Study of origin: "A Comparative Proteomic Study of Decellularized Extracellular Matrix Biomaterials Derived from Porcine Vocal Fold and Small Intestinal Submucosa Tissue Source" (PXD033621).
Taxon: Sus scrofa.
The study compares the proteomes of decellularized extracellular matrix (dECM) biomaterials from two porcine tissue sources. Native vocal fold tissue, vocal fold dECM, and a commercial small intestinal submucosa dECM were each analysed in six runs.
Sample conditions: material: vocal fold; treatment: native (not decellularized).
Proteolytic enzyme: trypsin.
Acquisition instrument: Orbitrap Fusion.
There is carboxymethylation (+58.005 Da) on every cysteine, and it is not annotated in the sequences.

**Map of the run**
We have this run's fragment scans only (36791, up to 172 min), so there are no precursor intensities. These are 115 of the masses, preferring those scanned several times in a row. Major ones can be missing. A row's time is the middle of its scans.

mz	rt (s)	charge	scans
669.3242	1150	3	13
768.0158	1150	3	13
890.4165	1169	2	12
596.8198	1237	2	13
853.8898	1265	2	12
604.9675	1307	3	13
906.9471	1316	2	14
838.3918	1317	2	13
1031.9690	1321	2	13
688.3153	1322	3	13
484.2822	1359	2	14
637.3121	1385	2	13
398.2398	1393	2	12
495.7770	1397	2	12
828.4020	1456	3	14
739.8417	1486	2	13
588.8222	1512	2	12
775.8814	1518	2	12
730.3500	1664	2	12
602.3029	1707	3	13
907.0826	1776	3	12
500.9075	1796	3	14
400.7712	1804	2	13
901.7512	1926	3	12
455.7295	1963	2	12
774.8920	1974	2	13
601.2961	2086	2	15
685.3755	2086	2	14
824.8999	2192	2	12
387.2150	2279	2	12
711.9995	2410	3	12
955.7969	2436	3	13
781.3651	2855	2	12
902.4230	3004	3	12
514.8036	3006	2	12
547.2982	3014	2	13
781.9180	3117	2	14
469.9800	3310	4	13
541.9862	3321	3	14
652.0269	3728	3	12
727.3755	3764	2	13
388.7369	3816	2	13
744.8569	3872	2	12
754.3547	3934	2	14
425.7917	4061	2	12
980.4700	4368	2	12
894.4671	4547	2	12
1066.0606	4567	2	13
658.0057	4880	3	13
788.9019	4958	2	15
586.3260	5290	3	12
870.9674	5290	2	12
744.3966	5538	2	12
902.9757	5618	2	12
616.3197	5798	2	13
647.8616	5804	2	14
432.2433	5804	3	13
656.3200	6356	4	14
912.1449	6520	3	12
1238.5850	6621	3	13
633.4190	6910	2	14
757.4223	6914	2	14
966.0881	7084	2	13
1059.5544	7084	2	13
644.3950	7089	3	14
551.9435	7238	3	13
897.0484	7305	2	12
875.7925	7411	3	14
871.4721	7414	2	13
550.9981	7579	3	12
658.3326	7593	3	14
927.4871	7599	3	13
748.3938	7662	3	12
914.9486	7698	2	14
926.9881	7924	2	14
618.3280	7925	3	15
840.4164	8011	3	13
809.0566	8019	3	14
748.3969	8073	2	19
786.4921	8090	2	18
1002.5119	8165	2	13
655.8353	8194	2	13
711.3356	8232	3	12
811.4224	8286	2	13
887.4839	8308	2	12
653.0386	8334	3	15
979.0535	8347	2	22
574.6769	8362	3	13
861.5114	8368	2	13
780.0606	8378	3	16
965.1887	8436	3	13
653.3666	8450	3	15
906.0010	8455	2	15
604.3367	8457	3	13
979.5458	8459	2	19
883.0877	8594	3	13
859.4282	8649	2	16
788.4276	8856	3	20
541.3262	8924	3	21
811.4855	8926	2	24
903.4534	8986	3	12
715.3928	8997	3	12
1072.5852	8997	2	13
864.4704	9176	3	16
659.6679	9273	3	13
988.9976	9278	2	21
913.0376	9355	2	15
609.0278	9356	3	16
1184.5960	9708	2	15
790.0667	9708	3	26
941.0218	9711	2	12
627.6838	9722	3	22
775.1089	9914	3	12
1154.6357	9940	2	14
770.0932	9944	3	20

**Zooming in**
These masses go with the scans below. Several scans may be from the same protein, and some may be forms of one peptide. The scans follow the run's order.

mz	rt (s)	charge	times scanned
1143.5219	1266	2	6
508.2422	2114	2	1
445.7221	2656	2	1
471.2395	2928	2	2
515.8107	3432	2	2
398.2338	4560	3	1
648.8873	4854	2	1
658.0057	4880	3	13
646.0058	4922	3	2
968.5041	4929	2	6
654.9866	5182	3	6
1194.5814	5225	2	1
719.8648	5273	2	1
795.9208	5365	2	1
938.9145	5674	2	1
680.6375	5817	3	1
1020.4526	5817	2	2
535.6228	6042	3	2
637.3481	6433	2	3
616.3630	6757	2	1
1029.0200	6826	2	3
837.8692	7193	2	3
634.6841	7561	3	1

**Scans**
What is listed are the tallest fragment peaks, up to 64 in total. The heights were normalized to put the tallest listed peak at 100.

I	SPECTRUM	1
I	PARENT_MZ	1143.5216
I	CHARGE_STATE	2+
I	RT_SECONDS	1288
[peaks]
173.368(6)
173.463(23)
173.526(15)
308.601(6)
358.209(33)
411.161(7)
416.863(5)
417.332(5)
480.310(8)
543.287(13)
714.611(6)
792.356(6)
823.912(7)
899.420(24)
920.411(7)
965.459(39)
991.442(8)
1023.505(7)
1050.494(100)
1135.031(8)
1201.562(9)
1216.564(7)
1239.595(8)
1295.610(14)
Top candidate: unassigned

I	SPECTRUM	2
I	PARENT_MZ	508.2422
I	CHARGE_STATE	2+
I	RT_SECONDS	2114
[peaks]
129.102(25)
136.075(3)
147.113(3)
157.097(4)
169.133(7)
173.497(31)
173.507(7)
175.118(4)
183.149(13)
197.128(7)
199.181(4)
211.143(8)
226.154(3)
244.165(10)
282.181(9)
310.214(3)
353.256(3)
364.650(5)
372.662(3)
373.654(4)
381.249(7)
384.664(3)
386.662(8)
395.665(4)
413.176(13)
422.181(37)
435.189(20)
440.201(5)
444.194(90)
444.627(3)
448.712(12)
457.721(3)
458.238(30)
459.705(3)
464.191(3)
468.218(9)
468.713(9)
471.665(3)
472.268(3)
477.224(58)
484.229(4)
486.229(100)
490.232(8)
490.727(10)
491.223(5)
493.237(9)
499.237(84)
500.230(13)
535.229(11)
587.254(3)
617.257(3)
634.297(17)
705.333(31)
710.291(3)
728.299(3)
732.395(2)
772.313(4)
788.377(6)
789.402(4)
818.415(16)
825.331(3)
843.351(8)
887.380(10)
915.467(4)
Top candidate: unassigned
Seems to contain ions of: VPLAVACQR, 2+, precursor 507.77. Ions: y1 (175.118); b2 (197.128); b3 (310.214); b4 (381.249); y3 (464.191); y4 (535.229); y5 (634.297); y6 (705.333); y7 (818.415); y8 (915.467)

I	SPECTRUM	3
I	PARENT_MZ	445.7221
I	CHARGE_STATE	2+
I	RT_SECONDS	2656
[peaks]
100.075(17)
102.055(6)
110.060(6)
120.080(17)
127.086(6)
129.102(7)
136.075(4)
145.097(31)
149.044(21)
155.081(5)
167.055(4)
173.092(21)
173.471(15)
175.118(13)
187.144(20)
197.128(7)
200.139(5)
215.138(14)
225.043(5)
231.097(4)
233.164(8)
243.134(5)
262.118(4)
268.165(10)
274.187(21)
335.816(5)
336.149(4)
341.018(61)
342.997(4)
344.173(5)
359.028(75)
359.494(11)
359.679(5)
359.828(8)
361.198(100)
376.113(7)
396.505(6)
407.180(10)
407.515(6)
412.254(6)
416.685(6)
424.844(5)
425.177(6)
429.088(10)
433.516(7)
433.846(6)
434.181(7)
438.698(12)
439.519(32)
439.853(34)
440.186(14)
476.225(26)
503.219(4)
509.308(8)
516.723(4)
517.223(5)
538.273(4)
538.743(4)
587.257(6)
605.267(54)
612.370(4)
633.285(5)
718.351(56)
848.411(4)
Top candidate: ATLEDWR (confidence 99%)
Protein: Fc gamma binding protein (FCGBP, A0A8D1ZJ65)
Peak labels: y1 (175.118); y2 (361.198); y3 (476.225); y4 (605.267); y5 (718.351); y5²⁺ (359.679); b2 (173.092); y2-NH3 (344.173); y4-H2O (587.257); b2-H2O (155.081); b3-H2O (268.165); a2 (145.097); immonium E (102.055)

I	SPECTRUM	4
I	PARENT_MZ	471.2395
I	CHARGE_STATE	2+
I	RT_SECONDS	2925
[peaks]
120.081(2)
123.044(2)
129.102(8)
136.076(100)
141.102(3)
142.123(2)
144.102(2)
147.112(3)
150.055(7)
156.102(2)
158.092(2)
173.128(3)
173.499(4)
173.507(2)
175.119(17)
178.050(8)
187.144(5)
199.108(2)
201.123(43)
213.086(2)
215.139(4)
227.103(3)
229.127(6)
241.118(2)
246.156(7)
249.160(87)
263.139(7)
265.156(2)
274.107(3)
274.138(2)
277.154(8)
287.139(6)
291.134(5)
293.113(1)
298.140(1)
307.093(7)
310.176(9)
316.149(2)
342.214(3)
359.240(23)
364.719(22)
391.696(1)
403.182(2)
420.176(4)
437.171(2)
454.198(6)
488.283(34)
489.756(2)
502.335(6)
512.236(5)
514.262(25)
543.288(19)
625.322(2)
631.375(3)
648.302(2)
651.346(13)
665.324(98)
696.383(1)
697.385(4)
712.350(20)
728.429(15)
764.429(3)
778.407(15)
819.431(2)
Top candidate: no peptide assigned

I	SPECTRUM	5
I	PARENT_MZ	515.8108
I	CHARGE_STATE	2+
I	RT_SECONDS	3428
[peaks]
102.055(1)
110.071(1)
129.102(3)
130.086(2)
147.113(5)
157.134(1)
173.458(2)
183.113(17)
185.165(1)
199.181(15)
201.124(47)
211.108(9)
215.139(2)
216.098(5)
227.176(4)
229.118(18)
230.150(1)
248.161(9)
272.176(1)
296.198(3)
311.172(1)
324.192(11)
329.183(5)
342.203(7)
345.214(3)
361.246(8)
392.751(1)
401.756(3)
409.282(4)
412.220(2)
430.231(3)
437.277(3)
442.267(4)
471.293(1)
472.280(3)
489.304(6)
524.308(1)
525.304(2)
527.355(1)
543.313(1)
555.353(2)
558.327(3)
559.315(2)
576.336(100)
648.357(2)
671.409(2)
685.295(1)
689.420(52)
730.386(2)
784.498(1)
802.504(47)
Top candidate: EVLISQLTK (confidence 99%)
Protein: Myosin-13 (MYH13, A0A8D0T8T3)
Peak labels: y1 (147.113); y2 (248.161); y3 (361.246); y4 (489.304); y5 (576.336); y6 (689.420); y6²⁺ (345.214); y7 (802.504); y7²⁺ (401.756); b2 (229.118); b3 (342.203); y1-H2O (129.102); y1-NH3 (130.086); y2-H2O (230.150); y4-H2O (471.293); y4-NH3 (472.280); y5-H2O (558.327); y5-NH3 (559.315); y6-H2O (671.409); y7-H2O (784.498); y7-H2O²⁺ (392.751); b2-H2O (211.108); b3-H2O (324.192); b4-H2O (437.277); b5-H2O (524.308); a1 (102.055); a2 (201.124); internal LI-CO (199.181); internal LT (215.139); internal SQ (216.098); internal LI (227.176); internal ISQ-H2O (311.172); internal ISQ (329.183); internal SQLT (430.231); internal LISQ (442.267)

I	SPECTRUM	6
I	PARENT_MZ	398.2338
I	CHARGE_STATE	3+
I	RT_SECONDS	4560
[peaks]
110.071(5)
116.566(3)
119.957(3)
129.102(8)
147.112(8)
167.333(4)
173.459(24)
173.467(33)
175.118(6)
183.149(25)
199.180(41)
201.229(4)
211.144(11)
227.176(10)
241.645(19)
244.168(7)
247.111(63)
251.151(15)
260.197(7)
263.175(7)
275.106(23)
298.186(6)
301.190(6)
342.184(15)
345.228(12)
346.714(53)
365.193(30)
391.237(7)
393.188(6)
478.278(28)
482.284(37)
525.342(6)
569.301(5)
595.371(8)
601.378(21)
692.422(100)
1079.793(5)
Top candidate: LLCIPIHGIR (confidence 99%)
Protein: Inositol monophosphatase 1 (IMPA1, O77591)
Peak labels: y1 (175.118); y3 (345.228); y4 (482.284); y4²⁺ (241.645); y5 (595.371); y5²⁺ (298.186); y6 (692.422); y6²⁺ (346.714); b2 (227.176); a2 (199.180); internal IP-CO (183.149); internal IP (211.144); internal LC-CO (247.111); internal IH (251.151); internal LC (275.106); immonium H (110.071)

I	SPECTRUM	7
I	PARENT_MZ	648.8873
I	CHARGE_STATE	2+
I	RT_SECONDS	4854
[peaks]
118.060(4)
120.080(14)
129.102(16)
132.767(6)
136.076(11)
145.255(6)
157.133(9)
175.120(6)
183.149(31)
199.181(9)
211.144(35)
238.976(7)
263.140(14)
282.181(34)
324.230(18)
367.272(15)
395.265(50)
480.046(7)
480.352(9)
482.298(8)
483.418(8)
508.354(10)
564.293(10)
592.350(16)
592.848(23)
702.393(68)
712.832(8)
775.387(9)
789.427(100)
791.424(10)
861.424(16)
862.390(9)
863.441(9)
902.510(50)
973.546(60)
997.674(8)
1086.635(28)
Top candidate: LPLAISPAVYPR (confidence 99%)
Protein: Tubulin--tyrosine ligase-like protein 12 (A0A480VQ00)
Peak labels: y1 (175.120); y6 (702.393); y7 (789.427); y8 (902.510); y9 (973.546); y10 (1086.635); y11²⁺ (592.350); b2 (211.144); b3 (324.230); b4 (395.265); b5 (508.354); a2 (183.149); a4 (367.272); a5 (480.352); internal VY (263.140); internal PLA (282.181); internal PLAIS (482.298); immonium Y (136.076); y11²⁺ iso1 (592.848)

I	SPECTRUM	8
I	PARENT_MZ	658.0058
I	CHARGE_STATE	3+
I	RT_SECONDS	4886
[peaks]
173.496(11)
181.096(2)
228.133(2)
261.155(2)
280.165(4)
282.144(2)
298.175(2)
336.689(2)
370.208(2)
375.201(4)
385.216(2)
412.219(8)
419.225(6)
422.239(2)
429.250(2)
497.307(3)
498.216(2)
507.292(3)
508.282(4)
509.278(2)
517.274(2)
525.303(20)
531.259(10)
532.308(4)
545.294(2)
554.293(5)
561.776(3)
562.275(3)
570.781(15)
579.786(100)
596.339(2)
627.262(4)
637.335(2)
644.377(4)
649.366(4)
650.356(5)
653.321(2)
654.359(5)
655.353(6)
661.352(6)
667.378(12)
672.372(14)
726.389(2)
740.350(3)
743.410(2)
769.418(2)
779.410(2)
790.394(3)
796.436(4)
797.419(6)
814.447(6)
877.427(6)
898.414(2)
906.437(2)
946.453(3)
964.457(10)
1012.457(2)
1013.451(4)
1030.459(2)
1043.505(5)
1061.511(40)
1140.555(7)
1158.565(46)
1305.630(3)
Top candidate: AAPTVNLFPPSSEELGTNK (confidence 99%)
Protein: Ig lambda chain C region (P01846)
Peak labels: y2 (261.155); y4 (419.225); y5 (532.308); y6 (661.352); y7 (790.394); y8 (877.427); y9 (964.457); y10 (1061.511); y10²⁺ (531.259); y11 (1158.565); y11²⁺ (579.786); y12 (1305.630); y12²⁺ (653.321); b6 (554.293); b7 (667.378); b8 (814.447); y9-H2O (946.453); y10-H2O (1043.505); y11-H2O (1140.555); y11-H2O²⁺ (570.781); b5-H2O (422.239); b7-H2O (649.366); b7-NH3 (650.356); b8-H2O (796.436); b8-NH3 (797.419); internal NL (228.133); internal PTV-H2O (280.165); internal PPS (282.144); internal PTV (298.175); internal NLF (375.201); internal PTVN (412.219); internal PPSSE (498.216); internal PTVNL (525.303); internal PPSSEE (627.262); internal PTVNLF (672.372)

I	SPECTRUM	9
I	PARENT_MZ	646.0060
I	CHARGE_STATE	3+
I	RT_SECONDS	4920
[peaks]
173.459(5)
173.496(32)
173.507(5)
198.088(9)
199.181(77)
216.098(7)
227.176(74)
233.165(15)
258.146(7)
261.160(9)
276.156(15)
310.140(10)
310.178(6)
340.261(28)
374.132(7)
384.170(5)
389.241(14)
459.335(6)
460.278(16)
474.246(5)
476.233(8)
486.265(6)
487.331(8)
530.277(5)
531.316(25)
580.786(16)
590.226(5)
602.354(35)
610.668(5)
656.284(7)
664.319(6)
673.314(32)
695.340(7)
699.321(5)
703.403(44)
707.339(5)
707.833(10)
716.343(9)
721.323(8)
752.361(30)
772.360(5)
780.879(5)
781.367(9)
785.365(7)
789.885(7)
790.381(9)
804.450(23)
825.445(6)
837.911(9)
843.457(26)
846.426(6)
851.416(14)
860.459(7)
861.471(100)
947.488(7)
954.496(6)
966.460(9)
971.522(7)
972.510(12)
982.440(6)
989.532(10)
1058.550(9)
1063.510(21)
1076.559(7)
Top candidate: LLLFSDGNSQGTTAAAIEK (confidence 99%)
Protein: Collagen alpha-1(VI) chain (A0A480QX91)
Peak labels: y2 (276.156); y3 (389.241); y4 (460.278); y5 (531.316); y6 (602.354); y7 (703.403); y8 (804.450); y9 (861.471); y10 (989.532); y11 (1076.559); b2 (227.176); b3 (340.261); b4 (487.331); b8 (860.459); b9 (947.488); y2-H2O (258.146); y9-H2O (843.457); y10-H2O (971.522); y10-NH3 (972.510); y10-H2O²⁺ (486.265); y11-H2O (1058.550); y11-NH3²⁺ (530.277); y14-NH3²⁺ (673.314); y15-H2O²⁺ (716.343); y17-H2O²⁺ (846.426); a2 (199.181); a4 (459.335); internal SQ-H2O (198.088); internal SQ (216.098); internal LF-CO (233.165); internal LF (261.160); internal SDGN (374.132)

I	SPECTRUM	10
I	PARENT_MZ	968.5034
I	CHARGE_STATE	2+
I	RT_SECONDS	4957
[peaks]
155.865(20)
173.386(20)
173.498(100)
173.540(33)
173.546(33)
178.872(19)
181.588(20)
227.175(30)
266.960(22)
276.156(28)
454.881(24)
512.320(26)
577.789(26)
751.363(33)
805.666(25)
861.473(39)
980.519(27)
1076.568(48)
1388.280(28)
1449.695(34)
The same neutral mass as scan 9, in a different charge state. Shared peaks include scan 9's b2, y2, y9 and y11.
Top candidate: LLLFSDGNSQGTTAAAIEK (confidence 90%)
Protein: Collagen alpha-1(VI) chain (A0A480QX91)
Peak labels: y2 (276.156); y9 (861.473); y11 (1076.568); y15 (1449.695); b2 (227.175)

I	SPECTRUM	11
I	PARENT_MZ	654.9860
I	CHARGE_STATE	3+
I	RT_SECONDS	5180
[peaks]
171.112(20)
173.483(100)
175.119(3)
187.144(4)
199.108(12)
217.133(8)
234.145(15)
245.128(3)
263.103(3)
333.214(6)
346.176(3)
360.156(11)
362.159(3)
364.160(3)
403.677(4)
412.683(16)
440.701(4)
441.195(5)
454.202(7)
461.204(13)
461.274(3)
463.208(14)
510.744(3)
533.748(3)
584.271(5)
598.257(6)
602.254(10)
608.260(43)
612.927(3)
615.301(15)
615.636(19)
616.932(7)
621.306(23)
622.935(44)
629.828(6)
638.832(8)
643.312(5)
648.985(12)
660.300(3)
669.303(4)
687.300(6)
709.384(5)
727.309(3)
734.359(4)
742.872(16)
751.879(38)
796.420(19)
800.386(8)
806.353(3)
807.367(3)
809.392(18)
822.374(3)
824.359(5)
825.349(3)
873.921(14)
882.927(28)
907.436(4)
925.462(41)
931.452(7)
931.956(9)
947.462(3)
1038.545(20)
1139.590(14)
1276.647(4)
Top candidate: TPFDPEHTIESTFQVSK (confidence 99%)
Protein: Serpin domain-containing protein (A0A4X1SG15)
Peak labels: y2 (234.145); y3 (333.214); y4 (461.274); y6 (709.384); y7 (796.420); y8 (925.462); y9 (1038.545); y10 (1139.590); y11 (1276.647); y11²⁺ (638.832); y13²⁺ (751.879); y14²⁺ (809.392); y15²⁺ (882.927); y16²⁺ (931.452); y16³⁺ (621.306); b2 (199.108); b3 (346.176); b4 (461.204); b6 (687.300); b7 (824.359); b7²⁺ (412.683); b8²⁺ (463.208); b10²⁺ (584.271); y11-H2O²⁺ (629.828); y13-H2O²⁺ (742.872); y14-H2O²⁺ (800.386); y15-H2O²⁺ (873.921); b7-H2O (806.353); b7-H2O²⁺ (403.677); b8-H2O²⁺ (454.202); b9-H2O²⁺ (510.744); b12-H2O²⁺ (669.303); b14-NH3²⁺ (807.367); a2 (171.112); precursor-H2O³⁺ (648.985); internal PF-CO (217.133); internal PF (245.128); internal FD (263.103); internal PFD (360.156); internal PEH (364.160); y16²⁺ iso1 (931.956)

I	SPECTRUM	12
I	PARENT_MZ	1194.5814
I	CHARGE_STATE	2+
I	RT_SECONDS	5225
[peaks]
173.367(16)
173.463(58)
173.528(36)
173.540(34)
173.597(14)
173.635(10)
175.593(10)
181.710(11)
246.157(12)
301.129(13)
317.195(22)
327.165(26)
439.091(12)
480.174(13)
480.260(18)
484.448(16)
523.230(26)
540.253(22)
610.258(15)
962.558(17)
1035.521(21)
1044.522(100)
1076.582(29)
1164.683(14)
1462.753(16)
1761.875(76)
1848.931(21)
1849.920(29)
Top candidate: WNPAASPSDTGEVNFQSGIIAAR (confidence 90%)
Protein: Glycogen debranching enzyme (A0A8D0I734)
Peak labels: y2 (246.157); y3 (317.195); y9 (962.558); y10 (1076.582); y14 (1462.753); y17 (1761.875); y18 (1848.931); y21²⁺ (1044.522); b2 (301.129); b5 (540.253); y21-H2O²⁺ (1035.521); b5-NH3 (523.230); b6-NH3 (610.258); internal PAAS (327.165); y18 iso1 (1849.920)

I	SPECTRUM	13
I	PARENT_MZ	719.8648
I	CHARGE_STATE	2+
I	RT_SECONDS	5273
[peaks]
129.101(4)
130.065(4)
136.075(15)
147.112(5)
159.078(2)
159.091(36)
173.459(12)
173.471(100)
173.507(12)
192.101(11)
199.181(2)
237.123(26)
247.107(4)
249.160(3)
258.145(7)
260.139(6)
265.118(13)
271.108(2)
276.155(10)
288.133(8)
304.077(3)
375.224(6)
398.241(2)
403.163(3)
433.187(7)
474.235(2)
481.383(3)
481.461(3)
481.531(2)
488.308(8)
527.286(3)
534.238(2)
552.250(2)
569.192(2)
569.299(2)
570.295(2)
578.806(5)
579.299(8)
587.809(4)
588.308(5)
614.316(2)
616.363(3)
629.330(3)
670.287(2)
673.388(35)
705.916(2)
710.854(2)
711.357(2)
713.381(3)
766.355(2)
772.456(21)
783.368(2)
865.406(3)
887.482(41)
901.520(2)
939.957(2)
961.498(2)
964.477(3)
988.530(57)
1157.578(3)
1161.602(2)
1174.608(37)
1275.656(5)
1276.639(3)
Top candidate: YTWTDVGQLVEK (confidence 99%)
Protein: Glycogen debranching enzyme (A0A8D0I734)
Peak labels: y1 (147.112); y2 (276.155); y3 (375.224); y4 (488.308); y5 (616.363); y6 (673.388); y7 (772.456); y8 (887.482); y9 (988.530); y10 (1174.608); y10²⁺ (587.809); y11 (1275.656); b2 (265.118); b4 (552.250); y1-H2O (129.101); y2-H2O (258.145); y10-NH3 (1157.578); y10-H2O²⁺ (578.806); y10-NH3²⁺ (579.299); y11-H2O²⁺ (629.330); b2-H2O (247.107); b3-H2O (433.187); b4-H2O (534.238); a2 (237.123); precursor-H2O²⁺ (710.854); precursor-NH3²⁺ (711.357); internal TW-CO (260.139); internal TW (288.133); internal VGQL (398.241); internal WTD (403.163); immonium Y (136.075); immonium W (159.091); y10²⁺ iso1 (588.308)

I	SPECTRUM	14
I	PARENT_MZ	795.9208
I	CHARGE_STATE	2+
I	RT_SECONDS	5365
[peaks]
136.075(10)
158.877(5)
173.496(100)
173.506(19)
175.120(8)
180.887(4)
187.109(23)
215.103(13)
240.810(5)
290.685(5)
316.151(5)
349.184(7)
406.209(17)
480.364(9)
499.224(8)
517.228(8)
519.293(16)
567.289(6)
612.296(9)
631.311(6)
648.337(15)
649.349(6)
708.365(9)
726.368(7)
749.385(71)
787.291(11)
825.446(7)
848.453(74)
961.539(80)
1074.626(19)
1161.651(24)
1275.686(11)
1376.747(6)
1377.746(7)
Top candidate: DVTNSLLVTELGSSR (confidence 99%)
Protein: Inositol monophosphatase 1 (IMPA1, O77591)
Peak labels: y1 (175.120); y3 (349.184); y4 (406.209); y5 (519.293); y6 (648.337); y7 (749.385); y8 (848.453); y9 (961.539); y10 (1074.626); y11 (1161.651); y12 (1275.686); y13 (1376.747); b2 (215.103); b3 (316.151); b5 (517.228); y6-NH3 (631.311); b5-H2O (499.224); b6-H2O (612.296); b7-NH3 (726.368); b8-NH3 (825.446); a2 (187.109); y13 iso1 (1377.746)

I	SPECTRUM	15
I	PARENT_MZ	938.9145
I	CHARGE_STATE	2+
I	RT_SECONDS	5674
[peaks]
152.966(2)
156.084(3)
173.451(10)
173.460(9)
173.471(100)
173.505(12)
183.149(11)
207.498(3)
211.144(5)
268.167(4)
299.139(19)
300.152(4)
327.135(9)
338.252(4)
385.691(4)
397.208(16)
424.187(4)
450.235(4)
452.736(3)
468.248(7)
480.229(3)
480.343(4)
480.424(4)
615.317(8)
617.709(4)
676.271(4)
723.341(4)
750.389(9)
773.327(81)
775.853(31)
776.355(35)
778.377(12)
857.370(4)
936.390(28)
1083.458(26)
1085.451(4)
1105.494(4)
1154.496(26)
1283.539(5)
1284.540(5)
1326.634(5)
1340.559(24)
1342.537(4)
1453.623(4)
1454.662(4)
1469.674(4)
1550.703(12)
Top candidate: YYPLGEAFYPGPECGR (confidence 99%)
Protein: Fc gamma binding protein (FCGBP, A0A8D1ZJ65)
Peak labels: y6 (676.271); y7 (773.327); y8 (936.390); y9 (1083.458); y10 (1154.496); y11 (1283.539); y12 (1340.559); y14 (1550.703); y14²⁺ (775.853); b2 (327.135); b3 (424.187); b6 (723.341); a2 (299.139); internal PL-CO (183.149); internal PL (211.144); internal PLG (268.167); internal PLGE (397.208); internal PLGEA (468.248); internal PLGEAF (615.317); y14²⁺ iso1 (776.355); y11 iso1 (1284.540)

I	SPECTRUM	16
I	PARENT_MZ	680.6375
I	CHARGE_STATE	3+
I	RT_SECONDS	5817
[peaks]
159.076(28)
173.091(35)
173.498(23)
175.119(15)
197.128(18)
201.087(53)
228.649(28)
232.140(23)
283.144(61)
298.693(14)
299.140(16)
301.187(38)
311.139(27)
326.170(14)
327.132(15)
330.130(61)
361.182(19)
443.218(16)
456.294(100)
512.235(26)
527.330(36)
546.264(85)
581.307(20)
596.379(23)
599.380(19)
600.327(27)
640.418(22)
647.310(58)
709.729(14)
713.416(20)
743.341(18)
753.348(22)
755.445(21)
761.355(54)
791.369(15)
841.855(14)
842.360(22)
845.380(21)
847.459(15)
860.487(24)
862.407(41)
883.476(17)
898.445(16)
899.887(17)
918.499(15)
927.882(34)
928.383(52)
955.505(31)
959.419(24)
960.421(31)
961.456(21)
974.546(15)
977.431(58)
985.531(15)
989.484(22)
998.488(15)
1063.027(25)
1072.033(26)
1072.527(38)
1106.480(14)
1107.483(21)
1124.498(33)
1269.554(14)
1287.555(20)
Top candidate: AEEIFYYFDTNTGQEGR (confidence 99%)
Protein: Olfactomedin 4 (A0A8D1XEM5)
Peak labels: y1 (175.119); y2 (232.140); y3 (361.182); y5 (546.264); y6 (647.310); y7 (761.355); y8 (862.407); y9 (977.431); y10 (1124.498); y11 (1287.555); b2 (201.087); b3 (330.130); b4 (443.218); b6 (753.348); y7-H2O (743.341); y8-NH3 (845.380); y9-H2O (959.419); y10-H2O (1106.480); y10-NH3 (1107.483); y11-H2O (1269.554); a2 (173.091)

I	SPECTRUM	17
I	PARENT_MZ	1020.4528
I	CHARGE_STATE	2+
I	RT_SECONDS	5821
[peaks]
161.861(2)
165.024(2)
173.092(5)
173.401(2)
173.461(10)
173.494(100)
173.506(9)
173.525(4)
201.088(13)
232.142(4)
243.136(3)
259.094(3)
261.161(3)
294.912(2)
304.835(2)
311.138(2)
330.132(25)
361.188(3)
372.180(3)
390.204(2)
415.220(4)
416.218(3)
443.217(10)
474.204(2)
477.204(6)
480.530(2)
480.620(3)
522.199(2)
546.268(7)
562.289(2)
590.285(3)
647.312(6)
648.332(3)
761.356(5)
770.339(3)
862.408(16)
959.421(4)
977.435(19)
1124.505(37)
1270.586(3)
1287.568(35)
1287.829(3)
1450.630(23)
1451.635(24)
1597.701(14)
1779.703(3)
The same neutral mass as scan 16, in a different charge state and at about the same time. The peaks in common include that scan's y3, y5, y6, y7, y8, y9, y10 and y11.
Top candidate: AEEIFYYFDTNTGQEGR (confidence 99%)
Protein: Olfactomedin 4 (A0A8D1XEM5)
Peak labels: y2 (232.142); y3 (361.188); y5 (546.268); y6 (647.312); y7 (761.356); y8 (862.408); y9 (977.435); y10 (1124.505); y11 (1287.568); y12 (1450.630); y13 (1597.701); b2 (201.088); b3 (330.132); b4 (443.217); b5 (590.285); y9-H2O (959.421); a2 (173.092); a4 (415.220); a5 (562.289); internal EI (243.136); internal EE (259.094); internal IF (261.161); internal EEI (372.180); internal EIF (390.204); internal FYY (474.204); y12 iso1 (1451.635)

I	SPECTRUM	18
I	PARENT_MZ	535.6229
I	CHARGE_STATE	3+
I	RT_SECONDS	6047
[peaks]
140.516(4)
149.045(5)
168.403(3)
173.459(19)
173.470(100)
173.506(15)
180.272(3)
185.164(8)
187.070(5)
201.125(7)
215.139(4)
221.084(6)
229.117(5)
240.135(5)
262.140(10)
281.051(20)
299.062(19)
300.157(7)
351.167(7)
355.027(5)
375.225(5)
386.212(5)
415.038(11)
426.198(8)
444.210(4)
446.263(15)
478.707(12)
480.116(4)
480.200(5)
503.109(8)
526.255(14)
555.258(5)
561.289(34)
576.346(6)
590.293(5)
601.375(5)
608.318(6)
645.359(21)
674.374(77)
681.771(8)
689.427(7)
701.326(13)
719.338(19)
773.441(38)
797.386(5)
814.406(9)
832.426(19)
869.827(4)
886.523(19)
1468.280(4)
Top candidate: EKGEFQLVLDALDK (confidence 99%)
Protein: Carbonic anhydrase 3 (CA3, Q5S1S4)
Peak labels: y2 (262.140); y3 (375.225); y4 (446.263); y5 (561.289); y6 (674.374); y7 (773.441); y8 (886.523); b4 (444.210); b6 (719.338); b7 (832.426); b2-H2O (240.135); b4-H2O (426.198); b6-H2O (701.326); b6-H2O²⁺ (351.167); b7-H2O (814.406); internal GE (187.070); internal LD-CO (201.125); internal LD (229.117); internal LDA (300.157)

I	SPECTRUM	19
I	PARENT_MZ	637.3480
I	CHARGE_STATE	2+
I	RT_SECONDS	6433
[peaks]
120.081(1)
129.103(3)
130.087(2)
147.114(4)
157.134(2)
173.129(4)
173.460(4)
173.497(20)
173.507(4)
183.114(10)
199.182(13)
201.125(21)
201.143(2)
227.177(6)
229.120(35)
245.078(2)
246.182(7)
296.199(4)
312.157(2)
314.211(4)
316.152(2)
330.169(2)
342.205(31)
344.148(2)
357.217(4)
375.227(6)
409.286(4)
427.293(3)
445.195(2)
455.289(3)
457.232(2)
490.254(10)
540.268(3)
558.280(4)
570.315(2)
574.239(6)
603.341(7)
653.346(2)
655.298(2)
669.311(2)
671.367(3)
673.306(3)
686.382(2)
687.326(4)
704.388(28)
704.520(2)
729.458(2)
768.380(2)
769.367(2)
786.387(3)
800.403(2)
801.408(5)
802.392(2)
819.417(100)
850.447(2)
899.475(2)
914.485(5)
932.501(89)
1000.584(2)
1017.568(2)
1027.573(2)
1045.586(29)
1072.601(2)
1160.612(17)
Top candidate: LDILDTLDEVK (confidence 99%)
Protein: Adenylosuccinate synthetase isozyme 1 (ADSS1, A4Z6H0)
Peak labels: y1 (147.114); y2 (246.182); y3 (375.227); y4 (490.254); y5 (603.341); y6 (704.388); y7 (819.417); y8 (932.501); y9 (1045.586); y10 (1160.612); b2 (229.120); b3 (342.205); b4 (455.289); b5 (570.315); b6 (671.367); b8 (899.475); y1-H2O (129.103); y1-NH3 (130.087); y3-H2O (357.217); y6-H2O (686.382); y7-H2O (801.408); y7-NH3 (802.392); y8-H2O (914.485); y9-H2O (1027.573); a2 (201.125); a3 (314.211); a4 (427.293); internal IL-CO (199.182); internal IL (227.177); internal DE (245.078); internal LDT-H2O (312.157); internal LDT (330.169); internal DEV (344.148); internal DTLD (445.195); internal DILD (457.232)

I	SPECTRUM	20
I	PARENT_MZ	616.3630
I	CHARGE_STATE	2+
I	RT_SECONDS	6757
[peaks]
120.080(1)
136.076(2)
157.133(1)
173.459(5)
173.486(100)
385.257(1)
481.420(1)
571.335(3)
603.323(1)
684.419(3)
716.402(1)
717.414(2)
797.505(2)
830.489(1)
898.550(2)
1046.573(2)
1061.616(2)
Top candidate: VAYTLLWPLR (confidence 90%)
Protein: Tubulin--tyrosine ligase-like protein 12 (A0A480VQ00)
Peak labels: y3 (385.257); y4 (571.335); y5 (684.419); y6 (797.505); y7 (898.550); y8 (1061.616); immonium Y (136.076)

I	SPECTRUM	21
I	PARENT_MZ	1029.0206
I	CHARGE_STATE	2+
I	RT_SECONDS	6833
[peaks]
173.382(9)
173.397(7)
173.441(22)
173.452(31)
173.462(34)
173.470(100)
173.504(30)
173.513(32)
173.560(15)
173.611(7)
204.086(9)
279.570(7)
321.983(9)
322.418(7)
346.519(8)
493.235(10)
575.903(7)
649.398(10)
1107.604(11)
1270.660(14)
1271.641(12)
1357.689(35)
Top candidate: IEQDTISYTELDFELIK (confidence 90%)
Protein: Olfactomedin 4 (A0A8D1XEM5)
Peak labels: y5 (649.398); y9 (1107.604); y10 (1270.660); y11 (1357.689)

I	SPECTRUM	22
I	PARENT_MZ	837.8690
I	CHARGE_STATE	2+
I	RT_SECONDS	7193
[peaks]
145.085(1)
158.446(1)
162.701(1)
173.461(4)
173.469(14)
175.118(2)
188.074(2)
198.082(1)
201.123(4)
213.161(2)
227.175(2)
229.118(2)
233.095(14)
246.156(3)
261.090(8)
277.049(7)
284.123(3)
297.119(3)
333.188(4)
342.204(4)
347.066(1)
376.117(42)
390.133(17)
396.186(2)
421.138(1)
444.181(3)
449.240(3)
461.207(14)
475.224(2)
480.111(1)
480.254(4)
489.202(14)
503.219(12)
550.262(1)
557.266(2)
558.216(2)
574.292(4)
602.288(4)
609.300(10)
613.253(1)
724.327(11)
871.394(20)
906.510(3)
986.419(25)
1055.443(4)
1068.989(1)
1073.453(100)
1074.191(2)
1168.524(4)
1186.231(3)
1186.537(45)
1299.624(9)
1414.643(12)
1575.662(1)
Top candidate: VCDLLSDFDEFSAR (confidence 99%)
Protein: Adenylosuccinate synthetase isozyme 1 (ADSS1, A4Z6H0)
Peak labels: y1 (175.118); y2 (246.156); y3 (333.188); y4 (480.254); y5 (609.300); y6 (724.327); y7 (871.394); y8 (986.419); y9 (1073.453); y10 (1186.537); y11 (1299.624); y12 (1414.643); y13 (1575.662); b2 (261.090); b3 (376.117); b4 (489.202); b5 (602.288); y9-H2O (1055.443); y10-H2O (1168.524); a2 (233.095); a4 (461.207); a5 (574.292); internal LS (201.123); internal LL (227.175); internal DL (229.118); internal CD (277.049); internal DLL (342.204); internal CDL (390.133); internal CDLL (503.219)

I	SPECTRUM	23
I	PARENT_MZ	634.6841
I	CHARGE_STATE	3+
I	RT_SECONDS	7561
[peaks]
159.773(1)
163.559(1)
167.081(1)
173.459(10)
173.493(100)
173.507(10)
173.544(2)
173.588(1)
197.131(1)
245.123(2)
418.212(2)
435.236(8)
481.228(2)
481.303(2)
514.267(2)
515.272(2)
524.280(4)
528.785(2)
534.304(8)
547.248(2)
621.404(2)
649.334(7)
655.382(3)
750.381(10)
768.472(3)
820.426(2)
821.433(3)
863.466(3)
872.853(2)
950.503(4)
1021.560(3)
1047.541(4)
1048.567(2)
Top candidate: FPSLPLLSPSLTDVPYR (confidence 99%)
Protein: Glycogen debranching enzyme (A0A8D0I734)
Peak labels: y3 (435.236); y4 (534.304); y5 (649.334); y6 (750.381); y7 (863.466); y8 (950.503); y9 (1047.541); y9²⁺ (524.280); b6 (655.382); b7 (768.472); y3-NH3 (418.212); y9-H2O²⁺ (515.272); internal PSLPLL (621.404)

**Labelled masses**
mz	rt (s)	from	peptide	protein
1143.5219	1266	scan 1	unlabelled	-
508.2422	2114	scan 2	unlabelled	-
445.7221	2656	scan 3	ATLEDWR	FCGBP
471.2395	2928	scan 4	unlabelled	-
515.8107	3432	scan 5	EVLISQLTK	MYH13
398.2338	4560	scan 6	LLCIPIHGIR	IMPA1
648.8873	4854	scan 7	LPLAISPAVYPR	Tubulin--tyrosine ligase-like protein 12 (A0A480VQ00)
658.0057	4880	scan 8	AAPTVNLFPPSSEELGTNK	Ig lambda chain C region (P01846)
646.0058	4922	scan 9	LLLFSDGNSQGTTAAAIEK	Collagen alpha-1(VI) chain (A0A480QX91)
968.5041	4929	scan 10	LLLFSDGNSQGTTAAAIEK	Collagen alpha-1(VI) chain (A0A480QX91)
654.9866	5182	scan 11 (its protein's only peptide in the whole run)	TPFDPEHTIESTFQVSK	Serpin domain-containing protein (A0A4X1SG15) (rests on one peptide)
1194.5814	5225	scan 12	WNPAASPSDTGEVNFQSGIIAAR	Glycogen debranching enzyme (A0A8D0I734)
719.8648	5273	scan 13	YTWTDVGQLVEK	Glycogen debranching enzyme (A0A8D0I734)
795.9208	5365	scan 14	DVTNSLLVTELGSSR	IMPA1
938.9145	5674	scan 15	YYPLGEAFYPGPECGR	FCGBP
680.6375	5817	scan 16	AEEIFYYFDTNTGQEGR	Olfactomedin 4 (A0A8D1XEM5)
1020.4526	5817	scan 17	AEEIFYYFDTNTGQEGR	Olfactomedin 4 (A0A8D1XEM5)
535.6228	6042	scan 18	EKGEFQLVLDALDK	CA3
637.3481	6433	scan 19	LDILDTLDEVK	ADSS1
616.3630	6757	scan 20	VAYTLLWPLR	Tubulin--tyrosine ligase-like protein 12 (A0A480VQ00)
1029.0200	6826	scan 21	IEQDTISYTELDFELIK	Olfactomedin 4 (A0A8D1XEM5)
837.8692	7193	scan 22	VCDLLSDFDEFSAR	ADSS1
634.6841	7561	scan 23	FPSLPLLSPSLTDVPYR	Glycogen debranching enzyme (A0A8D0I734)

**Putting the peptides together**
- Scans 3 and 15: 2 peptides of Fc gamma binding protein (FCGBP, A0A8D1ZJ65). These scans cover residues 1954-1969 and 2544-2550 of its 2559 residues.
- Scans 6 and 14: 2 peptides of Inositol monophosphatase 1 (IMPA1, O77591). These scans cover residues 153-167 and 182-191 of its 277 residues.
- Scans 7 and 20: 2 peptides of Tubulin--tyrosine ligase-like protein 12 (A0A480VQ00). These scans cover residues 229-238 and 298-309 of its 654 residues.
- Scans 12, 13 and 23: 3 peptides of Glycogen debranching enzyme (A0A8D0I734). These scans cover residues 192-203, 680-702 and 1053-1069 of its 1532 residues.
- Scans 16, 17 and 21: 2 peptides of Olfactomedin 4 (A0A8D1XEM5). These scans cover residues 125-141 and 430-446 of its 488 residues.
- Scans 19 and 22: 2 peptides of Adenylosuccinate synthetase isozyme 1 (ADSS1, A4Z6H0). These scans cover residues 182-195 and 364-374 of its 457 residues.